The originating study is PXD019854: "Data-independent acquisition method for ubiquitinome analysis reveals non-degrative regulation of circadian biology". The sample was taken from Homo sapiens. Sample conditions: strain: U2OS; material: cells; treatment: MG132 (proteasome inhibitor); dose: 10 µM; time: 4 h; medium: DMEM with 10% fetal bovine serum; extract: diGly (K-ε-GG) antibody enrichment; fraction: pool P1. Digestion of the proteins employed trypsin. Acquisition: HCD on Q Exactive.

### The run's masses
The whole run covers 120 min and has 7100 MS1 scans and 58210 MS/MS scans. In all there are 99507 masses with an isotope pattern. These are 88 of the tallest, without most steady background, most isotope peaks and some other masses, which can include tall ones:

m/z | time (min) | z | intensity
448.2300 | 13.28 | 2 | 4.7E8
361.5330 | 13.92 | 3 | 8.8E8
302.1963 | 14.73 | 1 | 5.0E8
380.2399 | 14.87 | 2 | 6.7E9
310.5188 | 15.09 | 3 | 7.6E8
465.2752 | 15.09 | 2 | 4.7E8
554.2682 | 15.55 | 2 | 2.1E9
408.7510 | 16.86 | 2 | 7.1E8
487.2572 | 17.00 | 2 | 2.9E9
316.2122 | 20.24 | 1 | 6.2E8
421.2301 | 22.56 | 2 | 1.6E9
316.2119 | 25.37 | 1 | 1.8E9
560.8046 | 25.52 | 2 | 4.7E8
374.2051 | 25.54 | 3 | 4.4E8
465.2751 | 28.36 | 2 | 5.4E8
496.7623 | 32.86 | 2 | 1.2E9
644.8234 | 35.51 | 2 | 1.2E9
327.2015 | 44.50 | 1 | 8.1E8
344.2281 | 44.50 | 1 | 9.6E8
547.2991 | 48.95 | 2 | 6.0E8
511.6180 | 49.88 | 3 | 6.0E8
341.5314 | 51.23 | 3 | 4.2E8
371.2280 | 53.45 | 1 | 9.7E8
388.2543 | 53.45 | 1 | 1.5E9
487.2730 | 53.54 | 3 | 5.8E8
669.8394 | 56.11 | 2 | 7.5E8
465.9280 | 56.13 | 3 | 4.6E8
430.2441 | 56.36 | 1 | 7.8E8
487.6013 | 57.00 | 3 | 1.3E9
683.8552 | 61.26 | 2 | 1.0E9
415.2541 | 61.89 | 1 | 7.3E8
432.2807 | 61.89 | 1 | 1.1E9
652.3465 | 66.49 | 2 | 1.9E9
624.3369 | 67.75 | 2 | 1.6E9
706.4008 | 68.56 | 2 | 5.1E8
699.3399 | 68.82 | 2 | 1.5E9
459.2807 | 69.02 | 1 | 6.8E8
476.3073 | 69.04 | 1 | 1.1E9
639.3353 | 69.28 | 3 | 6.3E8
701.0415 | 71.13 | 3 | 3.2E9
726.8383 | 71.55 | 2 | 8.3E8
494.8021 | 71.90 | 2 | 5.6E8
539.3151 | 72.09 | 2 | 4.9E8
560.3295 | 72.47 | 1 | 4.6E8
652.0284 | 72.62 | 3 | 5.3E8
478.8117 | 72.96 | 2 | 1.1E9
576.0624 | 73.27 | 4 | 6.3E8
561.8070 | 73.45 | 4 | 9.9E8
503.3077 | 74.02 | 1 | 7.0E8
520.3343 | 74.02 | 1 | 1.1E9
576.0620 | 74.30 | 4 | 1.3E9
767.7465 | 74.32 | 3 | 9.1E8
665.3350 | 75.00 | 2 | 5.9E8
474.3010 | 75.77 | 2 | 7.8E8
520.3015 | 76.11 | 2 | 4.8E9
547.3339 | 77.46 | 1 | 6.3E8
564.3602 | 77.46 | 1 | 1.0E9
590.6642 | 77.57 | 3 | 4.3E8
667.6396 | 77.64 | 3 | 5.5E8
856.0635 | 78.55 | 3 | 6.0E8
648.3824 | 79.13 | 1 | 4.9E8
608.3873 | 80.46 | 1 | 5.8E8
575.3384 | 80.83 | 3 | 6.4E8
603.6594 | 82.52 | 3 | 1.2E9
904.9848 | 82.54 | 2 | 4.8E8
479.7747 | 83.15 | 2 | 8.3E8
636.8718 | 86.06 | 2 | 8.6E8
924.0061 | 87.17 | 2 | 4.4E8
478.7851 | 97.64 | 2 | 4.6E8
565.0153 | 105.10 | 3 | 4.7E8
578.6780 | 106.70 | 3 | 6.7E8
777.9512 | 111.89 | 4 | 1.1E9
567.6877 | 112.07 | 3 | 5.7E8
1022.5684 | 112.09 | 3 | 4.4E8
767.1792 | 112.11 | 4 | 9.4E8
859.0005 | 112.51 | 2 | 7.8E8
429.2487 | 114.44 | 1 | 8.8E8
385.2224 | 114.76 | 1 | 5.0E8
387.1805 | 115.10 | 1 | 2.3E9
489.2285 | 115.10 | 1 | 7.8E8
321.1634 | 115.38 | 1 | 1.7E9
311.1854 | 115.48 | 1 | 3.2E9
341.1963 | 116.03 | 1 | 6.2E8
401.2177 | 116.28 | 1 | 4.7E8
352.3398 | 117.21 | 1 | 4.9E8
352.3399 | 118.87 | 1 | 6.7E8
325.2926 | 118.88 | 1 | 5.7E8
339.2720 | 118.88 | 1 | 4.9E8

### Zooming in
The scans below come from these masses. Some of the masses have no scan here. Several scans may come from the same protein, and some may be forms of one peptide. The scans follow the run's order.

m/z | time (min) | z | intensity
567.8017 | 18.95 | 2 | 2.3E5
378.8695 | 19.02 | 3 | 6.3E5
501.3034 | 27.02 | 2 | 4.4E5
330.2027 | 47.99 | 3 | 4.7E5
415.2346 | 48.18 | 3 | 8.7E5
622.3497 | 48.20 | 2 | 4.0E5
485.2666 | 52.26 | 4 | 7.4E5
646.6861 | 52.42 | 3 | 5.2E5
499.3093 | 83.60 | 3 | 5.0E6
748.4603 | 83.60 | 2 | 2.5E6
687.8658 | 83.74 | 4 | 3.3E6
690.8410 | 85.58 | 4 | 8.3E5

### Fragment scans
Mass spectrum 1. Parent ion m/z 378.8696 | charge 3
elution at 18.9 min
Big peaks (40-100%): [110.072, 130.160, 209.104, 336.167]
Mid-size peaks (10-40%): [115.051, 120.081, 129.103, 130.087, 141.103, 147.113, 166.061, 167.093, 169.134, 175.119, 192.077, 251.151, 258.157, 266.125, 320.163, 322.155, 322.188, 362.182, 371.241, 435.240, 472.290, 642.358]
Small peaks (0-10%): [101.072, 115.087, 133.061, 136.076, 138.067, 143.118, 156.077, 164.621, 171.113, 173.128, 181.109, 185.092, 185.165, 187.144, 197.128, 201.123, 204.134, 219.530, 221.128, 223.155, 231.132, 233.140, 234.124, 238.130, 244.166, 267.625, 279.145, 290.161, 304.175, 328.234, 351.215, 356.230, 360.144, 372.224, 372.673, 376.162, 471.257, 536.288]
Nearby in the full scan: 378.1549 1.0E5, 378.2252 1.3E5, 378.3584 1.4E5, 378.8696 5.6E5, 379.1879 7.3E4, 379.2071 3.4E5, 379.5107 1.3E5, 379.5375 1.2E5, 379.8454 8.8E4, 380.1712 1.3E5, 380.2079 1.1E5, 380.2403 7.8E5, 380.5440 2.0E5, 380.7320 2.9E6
Fragment annotation: 175.12 (y1+); 322.16 (y2+); 435.24 (y3+); 536.29 (y4+); 356.23 (b2+); 471.26 (b3+); 258.16 (y2-CH4SO+); 371.24 (y3-CH4SO+); 472.29 (y4-CH4SO+); 328.23 (a2+); 101.07 (immonium Q)
Candidate: K[GG]LDQTIM[Oxidation]R
Match probability: 0.90
Source protein: SWI/SNF-related matrix-associated actin-dependent regulator of chromatin subfamily D member 1 (SMARCD1, Q96GM5) (or a close relative)

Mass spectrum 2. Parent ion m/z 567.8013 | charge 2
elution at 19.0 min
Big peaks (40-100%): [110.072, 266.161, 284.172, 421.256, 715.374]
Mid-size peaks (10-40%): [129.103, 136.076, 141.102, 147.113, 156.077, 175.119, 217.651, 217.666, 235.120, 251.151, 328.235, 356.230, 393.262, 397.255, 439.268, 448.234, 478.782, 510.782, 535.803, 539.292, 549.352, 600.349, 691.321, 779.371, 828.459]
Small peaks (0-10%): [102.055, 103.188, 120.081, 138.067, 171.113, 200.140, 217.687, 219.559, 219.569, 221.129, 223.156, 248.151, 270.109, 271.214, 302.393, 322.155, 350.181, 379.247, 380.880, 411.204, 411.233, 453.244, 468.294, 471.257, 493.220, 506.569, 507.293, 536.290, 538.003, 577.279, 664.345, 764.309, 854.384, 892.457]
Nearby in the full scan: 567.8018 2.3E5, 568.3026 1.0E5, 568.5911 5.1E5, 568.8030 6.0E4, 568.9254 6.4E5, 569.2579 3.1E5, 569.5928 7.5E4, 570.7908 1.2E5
The same neutral mass as scan 1, at another charge and at about the same time. Shared peaks include scan 1's b2+, b3+, y1+, y2+ and y4+.
Fragment annotation: 175.12 (y1+); 322.16 (y2+); 536.29 (y4+); 664.35 (y5+); 779.37 (y6+); 892.46 (y7+); 356.23 (b2+); 471.26 (b3+); 600.35 (y5-CH4SO+); 715.37 (y6-CH4SO+); 828.46 (y7-CH4SO+); 453.24 (b3-H2O+); 328.24 (a2+); 535.80 (precursor-CH4SO++)
Candidate: K[GG]LDQTIM[Oxidation]R
Match probability: 0.90
Source protein: SWI/SNF-related matrix-associated actin-dependent regulator of chromatin subfamily D member 1 (SMARCD1, Q96GM5) (or a close relative)

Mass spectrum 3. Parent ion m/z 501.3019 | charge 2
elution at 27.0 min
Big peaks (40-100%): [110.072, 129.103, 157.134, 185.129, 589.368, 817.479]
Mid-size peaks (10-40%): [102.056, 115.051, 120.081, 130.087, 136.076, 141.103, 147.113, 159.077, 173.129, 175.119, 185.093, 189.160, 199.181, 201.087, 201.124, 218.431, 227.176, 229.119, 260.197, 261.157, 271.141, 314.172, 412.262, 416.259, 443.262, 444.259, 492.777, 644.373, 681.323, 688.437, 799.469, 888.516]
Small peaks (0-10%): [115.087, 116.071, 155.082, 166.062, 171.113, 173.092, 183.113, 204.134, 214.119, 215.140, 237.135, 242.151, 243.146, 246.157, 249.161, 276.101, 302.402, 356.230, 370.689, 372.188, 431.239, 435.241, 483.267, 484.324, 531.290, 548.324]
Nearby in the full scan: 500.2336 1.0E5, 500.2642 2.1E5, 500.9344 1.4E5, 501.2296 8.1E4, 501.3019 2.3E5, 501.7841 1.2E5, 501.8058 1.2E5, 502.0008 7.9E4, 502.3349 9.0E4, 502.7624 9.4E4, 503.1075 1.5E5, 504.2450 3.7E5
Fragment annotation: 147.11 (y1+); 260.20 (y2+); 589.37 (y4+); 688.44 (y5+); 817.48 (y6+); 888.52 (y7+); 185.13 (b2+); 314.17 (b3+); 129.10 (y1-H2O+); 130.09 (y1-NH3+); 484.32 (y3-H2O+); 799.47 (y6-H2O+); 157.13 (a2+); 443.26 (internal-SK[GG]L); 102.06 (immonium E)
Candidate: LAEVSK[GG]LK
Match probability: 0.90
Source protein: Leucine-rich repeat and coiled-coil domain-containing protein 1 (LRRCC1, Q9C099)

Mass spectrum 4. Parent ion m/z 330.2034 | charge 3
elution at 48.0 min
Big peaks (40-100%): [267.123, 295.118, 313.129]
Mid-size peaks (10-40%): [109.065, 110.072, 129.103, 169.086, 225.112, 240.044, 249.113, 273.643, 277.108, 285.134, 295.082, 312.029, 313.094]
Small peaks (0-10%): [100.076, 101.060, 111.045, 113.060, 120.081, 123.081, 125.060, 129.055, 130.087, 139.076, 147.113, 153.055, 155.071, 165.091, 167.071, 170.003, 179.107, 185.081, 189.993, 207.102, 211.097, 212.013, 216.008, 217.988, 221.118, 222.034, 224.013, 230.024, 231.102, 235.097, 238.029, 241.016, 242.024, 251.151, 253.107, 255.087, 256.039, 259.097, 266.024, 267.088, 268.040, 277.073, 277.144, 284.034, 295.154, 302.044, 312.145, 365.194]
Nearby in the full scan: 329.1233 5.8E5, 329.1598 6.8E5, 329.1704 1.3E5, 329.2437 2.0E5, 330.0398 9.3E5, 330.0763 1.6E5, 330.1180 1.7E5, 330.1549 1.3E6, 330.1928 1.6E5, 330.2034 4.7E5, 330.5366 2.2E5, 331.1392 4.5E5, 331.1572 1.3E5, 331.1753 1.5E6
Fragment annotation: none made
Candidate: no confident match

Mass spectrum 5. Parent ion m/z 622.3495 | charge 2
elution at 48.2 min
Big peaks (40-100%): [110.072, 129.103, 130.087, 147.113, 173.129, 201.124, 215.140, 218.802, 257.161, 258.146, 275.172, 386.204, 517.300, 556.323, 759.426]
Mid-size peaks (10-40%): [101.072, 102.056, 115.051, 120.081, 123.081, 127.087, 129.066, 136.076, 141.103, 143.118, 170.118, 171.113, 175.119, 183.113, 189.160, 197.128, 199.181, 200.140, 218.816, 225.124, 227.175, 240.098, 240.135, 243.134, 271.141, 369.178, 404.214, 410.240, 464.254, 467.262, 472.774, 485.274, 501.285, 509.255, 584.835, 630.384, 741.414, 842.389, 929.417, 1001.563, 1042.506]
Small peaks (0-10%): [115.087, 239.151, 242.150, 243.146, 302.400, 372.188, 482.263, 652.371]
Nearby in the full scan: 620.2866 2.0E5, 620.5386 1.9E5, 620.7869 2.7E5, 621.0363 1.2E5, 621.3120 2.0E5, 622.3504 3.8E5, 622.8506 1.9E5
Fragment annotation: 147.11 (y1+); 275.17 (y2+); 404.21 (y3+); 517.30 (y4+); 630.38 (y5+); 759.43 (y6+); 1001.56 (y7+); 501.29 (y7++); 243.13 (b2+); 485.27 (b3+); 129.10 (y1-H2O+); 130.09 (y1-NH3+); 257.16 (y2-H2O+); 258.15 (y2-NH3+); 386.20 (y3-H2O+); 741.41 (y6-H2O+); 225.12 (b2-H2O+); 467.26 (b3-H2O+); 102.06 (a1+); 215.14 (a2+); 101.07 (immonium Q)
Candidate: ELK[GG]ELLEQK
Match probability: 0.99
Source protein: Dedicator of cytokinesis protein 2 (DOCK2, Q92608)

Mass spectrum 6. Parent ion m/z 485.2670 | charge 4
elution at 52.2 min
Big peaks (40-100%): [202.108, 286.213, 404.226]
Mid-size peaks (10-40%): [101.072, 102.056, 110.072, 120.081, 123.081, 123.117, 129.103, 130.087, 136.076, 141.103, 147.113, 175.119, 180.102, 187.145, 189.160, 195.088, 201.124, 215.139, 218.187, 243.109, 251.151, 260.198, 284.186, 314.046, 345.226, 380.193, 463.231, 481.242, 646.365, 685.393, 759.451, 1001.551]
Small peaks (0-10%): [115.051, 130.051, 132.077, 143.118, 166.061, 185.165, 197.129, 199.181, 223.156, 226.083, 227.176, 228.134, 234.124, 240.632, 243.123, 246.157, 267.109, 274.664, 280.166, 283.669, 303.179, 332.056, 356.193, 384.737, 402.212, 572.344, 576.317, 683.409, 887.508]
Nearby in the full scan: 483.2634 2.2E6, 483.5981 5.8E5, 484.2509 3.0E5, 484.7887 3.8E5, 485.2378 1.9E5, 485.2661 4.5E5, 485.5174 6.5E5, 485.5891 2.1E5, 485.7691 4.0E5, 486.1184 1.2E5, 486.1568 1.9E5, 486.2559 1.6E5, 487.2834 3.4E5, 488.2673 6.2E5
Fragment annotation: 175.12 (y1+); 303.18 (y2+); 404.23 (y3+); 646.37 (y4+); 759.45 (y5+); 887.51 (y6+); 1001.55 (y7+); 251.15 (b2+); 380.19 (b3+); 481.24 (b4+); 463.23 (b4-H2O+); 576.32 (b5-H2O+); 223.16 (a2+); 356.19 (internal-INQ); 101.07 (immonium Q); 102.06 (immonium E); 110.07 (immonium H)
Candidate: IHETIETINQLK[GG]TQR
Match probability: 0.99
Source protein: SWI/SNF-related matrix-associated actin-dependent regulator of chromatin subfamily D member 1 (SMARCD1, Q96GM5)

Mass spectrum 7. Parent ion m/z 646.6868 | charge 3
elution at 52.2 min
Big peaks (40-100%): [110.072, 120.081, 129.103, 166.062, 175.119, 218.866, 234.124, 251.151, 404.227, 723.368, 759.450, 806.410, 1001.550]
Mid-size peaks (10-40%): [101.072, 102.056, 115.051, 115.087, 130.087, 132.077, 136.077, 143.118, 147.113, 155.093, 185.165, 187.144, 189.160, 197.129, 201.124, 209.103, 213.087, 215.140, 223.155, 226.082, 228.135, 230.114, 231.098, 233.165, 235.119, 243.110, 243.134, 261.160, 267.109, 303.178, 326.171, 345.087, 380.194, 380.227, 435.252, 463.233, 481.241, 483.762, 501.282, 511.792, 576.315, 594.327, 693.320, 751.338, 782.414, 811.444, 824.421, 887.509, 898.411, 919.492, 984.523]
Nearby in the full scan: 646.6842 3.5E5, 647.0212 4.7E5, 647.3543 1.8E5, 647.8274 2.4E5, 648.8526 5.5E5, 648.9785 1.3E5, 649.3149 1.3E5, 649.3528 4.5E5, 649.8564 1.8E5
Same neutral mass as scan 6, in a different charge state and at about the same time. The peaks in common include scan 6's b3+, b4+, y1+, y2+, y3+, y5+, y6+ and y7+.
Fragment annotation: 175.12 (y1+); 303.18 (y2+); 404.23 (y3+); 759.45 (y5+); 380.23 (y5++); 887.51 (y6+); 1001.55 (y7+); 501.28 (y7++); 251.15 (b2+); 380.19 (b3+); 481.24 (b4+); 594.33 (b5+); 723.37 (b6+); 824.42 (b7+); 435.25 (y6-H2O++); 984.52 (y7-NH3+); 463.23 (b4-H2O+); 576.32 (b5-H2O+); 806.41 (b7-H2O+); 919.49 (b8-H2O+); 223.16 (a2+); 187.14 (internal-TI-CO); 197.13 (internal-TI-H2O); 213.09 (internal-ET-H2O); 215.14 (internal-TI); 228.14 (internal-IN); 230.11 (internal-TQ); 231.10 (internal-ET); 243.11 (internal-NQ); 243.13 (internal-IE); 267.11 (internal-HE); 101.07 (immonium Q); 102.06 (immonium E); 110.07 (immonium H)
Candidate: IHETIETINQLK[GG]TQR
Match probability: 0.99
Source protein: SWI/SNF-related matrix-associated actin-dependent regulator of chromatin subfamily D member 1 (SMARCD1, Q96GM5)

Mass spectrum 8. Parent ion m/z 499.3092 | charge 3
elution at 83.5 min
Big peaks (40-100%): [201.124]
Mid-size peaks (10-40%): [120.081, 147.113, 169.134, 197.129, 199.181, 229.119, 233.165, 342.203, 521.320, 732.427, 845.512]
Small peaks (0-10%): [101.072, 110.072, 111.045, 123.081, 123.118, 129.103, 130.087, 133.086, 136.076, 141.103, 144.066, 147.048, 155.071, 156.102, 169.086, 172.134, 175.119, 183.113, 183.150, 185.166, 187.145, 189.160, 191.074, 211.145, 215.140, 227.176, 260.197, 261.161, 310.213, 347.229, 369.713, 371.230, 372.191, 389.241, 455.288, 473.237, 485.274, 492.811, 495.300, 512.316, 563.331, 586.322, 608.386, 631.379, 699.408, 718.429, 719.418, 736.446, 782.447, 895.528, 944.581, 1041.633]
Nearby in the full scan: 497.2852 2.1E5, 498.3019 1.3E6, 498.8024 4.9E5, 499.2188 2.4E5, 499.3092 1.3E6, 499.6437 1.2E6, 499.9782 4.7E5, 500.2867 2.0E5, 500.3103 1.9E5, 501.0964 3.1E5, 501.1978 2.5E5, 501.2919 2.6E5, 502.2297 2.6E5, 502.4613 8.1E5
Fragment annotation: 147.11 (y1+); 260.20 (y2+); 389.24 (y3+); 631.38 (y4+); 732.43 (y5+); 845.51 (y6+); 944.58 (y7+); 1041.63 (y8+); 521.32 (y8++); 229.12 (b2+); 342.20 (b3+); 455.29 (b4+); 129.10 (y1-H2O+); 130.09 (y1-NH3+); 371.23 (y3-H2O+); 512.32 (y8-H2O++); 201.12 (a2+); 169.13 (internal-PV-CO); 183.15 (internal-LP-CO); 187.15 (internal-IT-CO); 197.13 (internal-PV); 199.18 (internal-IL-CO); 211.15 (internal-LP); 215.14 (internal-IT); 227.18 (internal-IL); 310.21 (internal-LPV); 372.19 (internal-K[GG]E); 473.24 (internal-TK[GG]E); 485.27 (internal-K[GG]EL); 586.32 (internal-ITK[GG]E); 782.45 (internal-PVITK[GG]E)
Candidate: DILLPVITK[GG]ELK
Match probability: 0.99
Source protein: Dedicator of cytokinesis protein 2 (DOCK2, Q92608)

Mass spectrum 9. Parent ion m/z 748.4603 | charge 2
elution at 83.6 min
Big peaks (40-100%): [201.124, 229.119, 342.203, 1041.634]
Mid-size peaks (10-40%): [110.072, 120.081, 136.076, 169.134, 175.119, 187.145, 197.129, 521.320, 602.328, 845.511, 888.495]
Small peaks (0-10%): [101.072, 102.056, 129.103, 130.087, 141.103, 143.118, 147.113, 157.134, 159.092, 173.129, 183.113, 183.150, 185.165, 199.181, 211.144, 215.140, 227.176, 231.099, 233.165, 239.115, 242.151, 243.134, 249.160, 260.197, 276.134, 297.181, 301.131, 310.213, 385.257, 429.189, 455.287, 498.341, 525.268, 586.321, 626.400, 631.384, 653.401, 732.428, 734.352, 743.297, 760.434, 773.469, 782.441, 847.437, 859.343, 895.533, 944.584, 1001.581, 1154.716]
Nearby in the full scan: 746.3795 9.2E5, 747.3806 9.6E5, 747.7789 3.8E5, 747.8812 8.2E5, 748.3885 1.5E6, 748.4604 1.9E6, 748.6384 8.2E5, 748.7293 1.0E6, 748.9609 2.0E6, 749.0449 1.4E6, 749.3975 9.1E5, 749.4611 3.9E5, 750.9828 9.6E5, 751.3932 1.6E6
The same neutral mass as scan 8, in a different charge state and at about the same time. The peaks in common include scan 8's y1+, y2+, y4+, y5+, y6+, y7+, y8+ and y8++.
Fragment annotation: 147.11 (y1+); 260.20 (y2+); 631.38 (y4+); 732.43 (y5+); 845.51 (y6+); 944.58 (y7+); 1041.63 (y8+); 521.32 (y8++); 1154.72 (y9+); 229.12 (b2+); 342.20 (b3+); 455.29 (b4+); 129.10 (y1-H2O+); 130.09 (y1-NH3+); 201.12 (a2+); 169.13 (internal-PV-CO); 183.15 (internal-LP-CO); 187.15 (internal-IT-CO); 197.13 (internal-PV); 199.18 (internal-IL-CO); 211.14 (internal-LP); 215.14 (internal-IT); 227.18 (internal-IL); 243.13 (internal-EL); 310.21 (internal-LPV); 586.32 (internal-ITK[GG]E); 653.40 (internal-PVITK[GG]); 782.44 (internal-PVITK[GG]E); 102.06 (immonium E)
Candidate: DILLPVITK[GG]ELK
Match probability: 0.99
Source protein: Dedicator of cytokinesis protein 2 (DOCK2, Q92608)

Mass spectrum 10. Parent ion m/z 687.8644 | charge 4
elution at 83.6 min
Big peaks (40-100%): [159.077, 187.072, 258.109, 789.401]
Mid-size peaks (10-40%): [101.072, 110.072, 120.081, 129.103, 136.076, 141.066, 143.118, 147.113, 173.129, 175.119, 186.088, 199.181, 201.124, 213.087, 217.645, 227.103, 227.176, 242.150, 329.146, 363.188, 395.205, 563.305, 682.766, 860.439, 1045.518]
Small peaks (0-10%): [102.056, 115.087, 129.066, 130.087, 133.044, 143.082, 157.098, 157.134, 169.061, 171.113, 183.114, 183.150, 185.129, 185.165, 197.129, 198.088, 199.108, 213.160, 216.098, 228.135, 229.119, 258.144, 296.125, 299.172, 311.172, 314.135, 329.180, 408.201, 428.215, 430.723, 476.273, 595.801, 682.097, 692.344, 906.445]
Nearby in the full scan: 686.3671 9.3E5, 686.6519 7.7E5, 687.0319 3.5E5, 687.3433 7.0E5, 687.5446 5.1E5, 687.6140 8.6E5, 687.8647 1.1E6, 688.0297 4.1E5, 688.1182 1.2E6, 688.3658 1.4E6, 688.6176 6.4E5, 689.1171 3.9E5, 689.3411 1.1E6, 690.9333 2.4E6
Fragment annotation: 147.11 (y1+); 363.19 (y3+); 476.27 (y4+); 563.31 (y5+); 692.34 (y6+); 789.40 (y7+); 395.21 (y7++); 860.44 (y8+); 430.72 (y8++); 1045.52 (y10+); 187.07 (b2+); 258.11 (b3+); 329.15 (b4+); 428.22 (b5+); 906.45 (b10+); 129.10 (y1-H2O+); 130.09 (y1-NH3+); 258.14 (y2-H2O+); 169.06 (b2-H2O+); 159.08 (a2+); 115.09 (internal-AA-CO); 143.08 (internal-AA); 143.12 (internal-AV-CO); 157.10 (internal-VG); 171.11 (internal-AV); 173.13 (internal-SI-CO); 183.11 (internal-SI-H2O); 186.09 (internal-GQ); 198.09 (internal-QS-H2O); 199.11 (internal-PE-CO); 199.18 (internal-LL-CO); 201.12 (internal-SI); 216.10 (internal-QS); 227.10 (internal-PE); 227.18 (internal-LL); 228.14 (internal-AVG); 242.15 (internal-LQ); 296.13 (internal-PES-H2O); 299.17 (internal-IGQ); 314.14 (internal-PES); 408.20 (internal-VGNH); 101.07 (immonium Q); 102.06 (immonium E); 110.07 (immonium H)
Candidate: DAAAVGNHVAK[GG]LLQSIGQAPESISEK picked at isotope +1
Match probability: 0.98
Source protein: NEDD8-activating enzyme E1 regulatory subunit (NAE1, Q13564)

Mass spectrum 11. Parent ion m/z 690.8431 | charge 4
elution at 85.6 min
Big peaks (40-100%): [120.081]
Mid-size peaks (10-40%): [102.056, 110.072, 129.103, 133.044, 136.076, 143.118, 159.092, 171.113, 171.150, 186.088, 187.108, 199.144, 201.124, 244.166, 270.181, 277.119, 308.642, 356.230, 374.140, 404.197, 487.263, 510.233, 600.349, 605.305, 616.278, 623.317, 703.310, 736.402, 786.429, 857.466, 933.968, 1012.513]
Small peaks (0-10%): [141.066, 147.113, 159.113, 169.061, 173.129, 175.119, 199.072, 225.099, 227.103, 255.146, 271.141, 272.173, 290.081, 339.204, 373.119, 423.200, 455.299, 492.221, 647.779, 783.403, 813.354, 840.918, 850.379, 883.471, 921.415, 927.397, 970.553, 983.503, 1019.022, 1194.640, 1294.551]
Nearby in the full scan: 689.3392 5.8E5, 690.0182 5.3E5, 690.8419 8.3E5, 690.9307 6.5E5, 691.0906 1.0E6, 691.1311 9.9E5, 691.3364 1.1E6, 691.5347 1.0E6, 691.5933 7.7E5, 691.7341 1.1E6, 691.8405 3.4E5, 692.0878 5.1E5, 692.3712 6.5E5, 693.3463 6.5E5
Fragment annotation: 147.11 (y1+); 244.17 (y2+); 404.20 (y3+); 616.28 (y5+); 308.64 (y5++); 703.31 (y6+); 850.38 (y7+); 921.42 (y8+); 1294.55 (y11+); 647.78 (y11++); 423.20 (b4+); 510.23 (b5+); 623.32 (b6+); 736.40 (b7+); 883.47 (b8+); 1012.51 (b9+); 129.10 (y1-H2O+); 492.22 (b5-H2O+); 605.31 (b6-H2O+); 187.11 (a2+); 143.12 (internal-VA-CO); 171.11 (internal-VA); 173.13 (internal-SI-CO); 201.12 (internal-SI); 225.10 (internal-HS); 227.10 (internal-PE); 277.12 (internal-FE); 356.23 (internal-K[GG]L); 373.12 (internal-PDC[Carbamidomethyl]); 374.14 (internal-PEM[Oxidation]); 455.30 (internal-VK[GG]L); 102.06 (immonium E); 110.07 (immonium H); 120.08 (immonium F); 133.04 (immonium C(cam))
Candidate: DVAHSIIFEVK[GG]LPEM[Oxidation]AFSPDC[Carbamidomethyl]PK
Match probability: 0.99
Source protein: Ubiquitin-like modifier-activating enzyme ATG7 (ATG7, O95352)
Probably co-isolated: ANEFHDVNC[Carbamidomethyl]EVVAVSVDSHFSHLAWINTPR [z=5] - 175.12 (y1+); 186.09 (b2+); 272.17 (y2+); 487.26 (y4+); 600.35 (y5+); 786.43 (y6+); 813.35 (b7+); 857.47 (y7+); 927.40 (b8+); 970.55 (y8+); 1194.64 (y10+)

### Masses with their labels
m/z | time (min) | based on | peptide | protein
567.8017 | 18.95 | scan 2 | K[GG]LDQTIM[Oxidation]R | SMARCD1 (or a close relative)
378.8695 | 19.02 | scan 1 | K[GG]LDQTIM[Oxidation]R | SMARCD1 (or a close relative)
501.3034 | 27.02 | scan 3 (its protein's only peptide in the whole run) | LAEVSK[GG]LK | LRRCC1 (rests on one peptide)
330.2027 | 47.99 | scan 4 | not assigned | -
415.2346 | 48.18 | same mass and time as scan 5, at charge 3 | ELK[GG]ELLEQK | DOCK2
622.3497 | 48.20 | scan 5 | ELK[GG]ELLEQK | DOCK2
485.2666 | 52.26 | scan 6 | IHETIETINQLK[GG]TQR | SMARCD1
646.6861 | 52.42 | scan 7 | IHETIETINQLK[GG]TQR | SMARCD1
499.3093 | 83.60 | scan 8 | DILLPVITK[GG]ELK | DOCK2
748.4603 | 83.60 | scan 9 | DILLPVITK[GG]ELK | DOCK2
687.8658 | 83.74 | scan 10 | DAAAVGNHVAK[GG]LLQSIGQAPESISEK picked at isotope +1 | NAE1
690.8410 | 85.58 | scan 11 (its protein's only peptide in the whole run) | DVAHSIIFEVK[GG]LPEM[Oxidation]AFSPDC[Carbamidomethyl]PK | ATG7 (rests on one peptide)

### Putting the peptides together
- Scans 1, 2, 6 and 7: 2 peptides of SWI/SNF-related matrix-associated actin-dependent regulator of chromatin subfamily D member 1 (SMARCD1, Q96GM5). These scans cover residues 156-163 and 424-438 of its 515 residues. 1 of the peptides could also come from a close relative.
- Scans 5, 8 and 9: 2 peptides of Dedicator of cytokinesis protein 2 (DOCK2, Q92608). These scans cover residues 855-872 of its 1830 residues.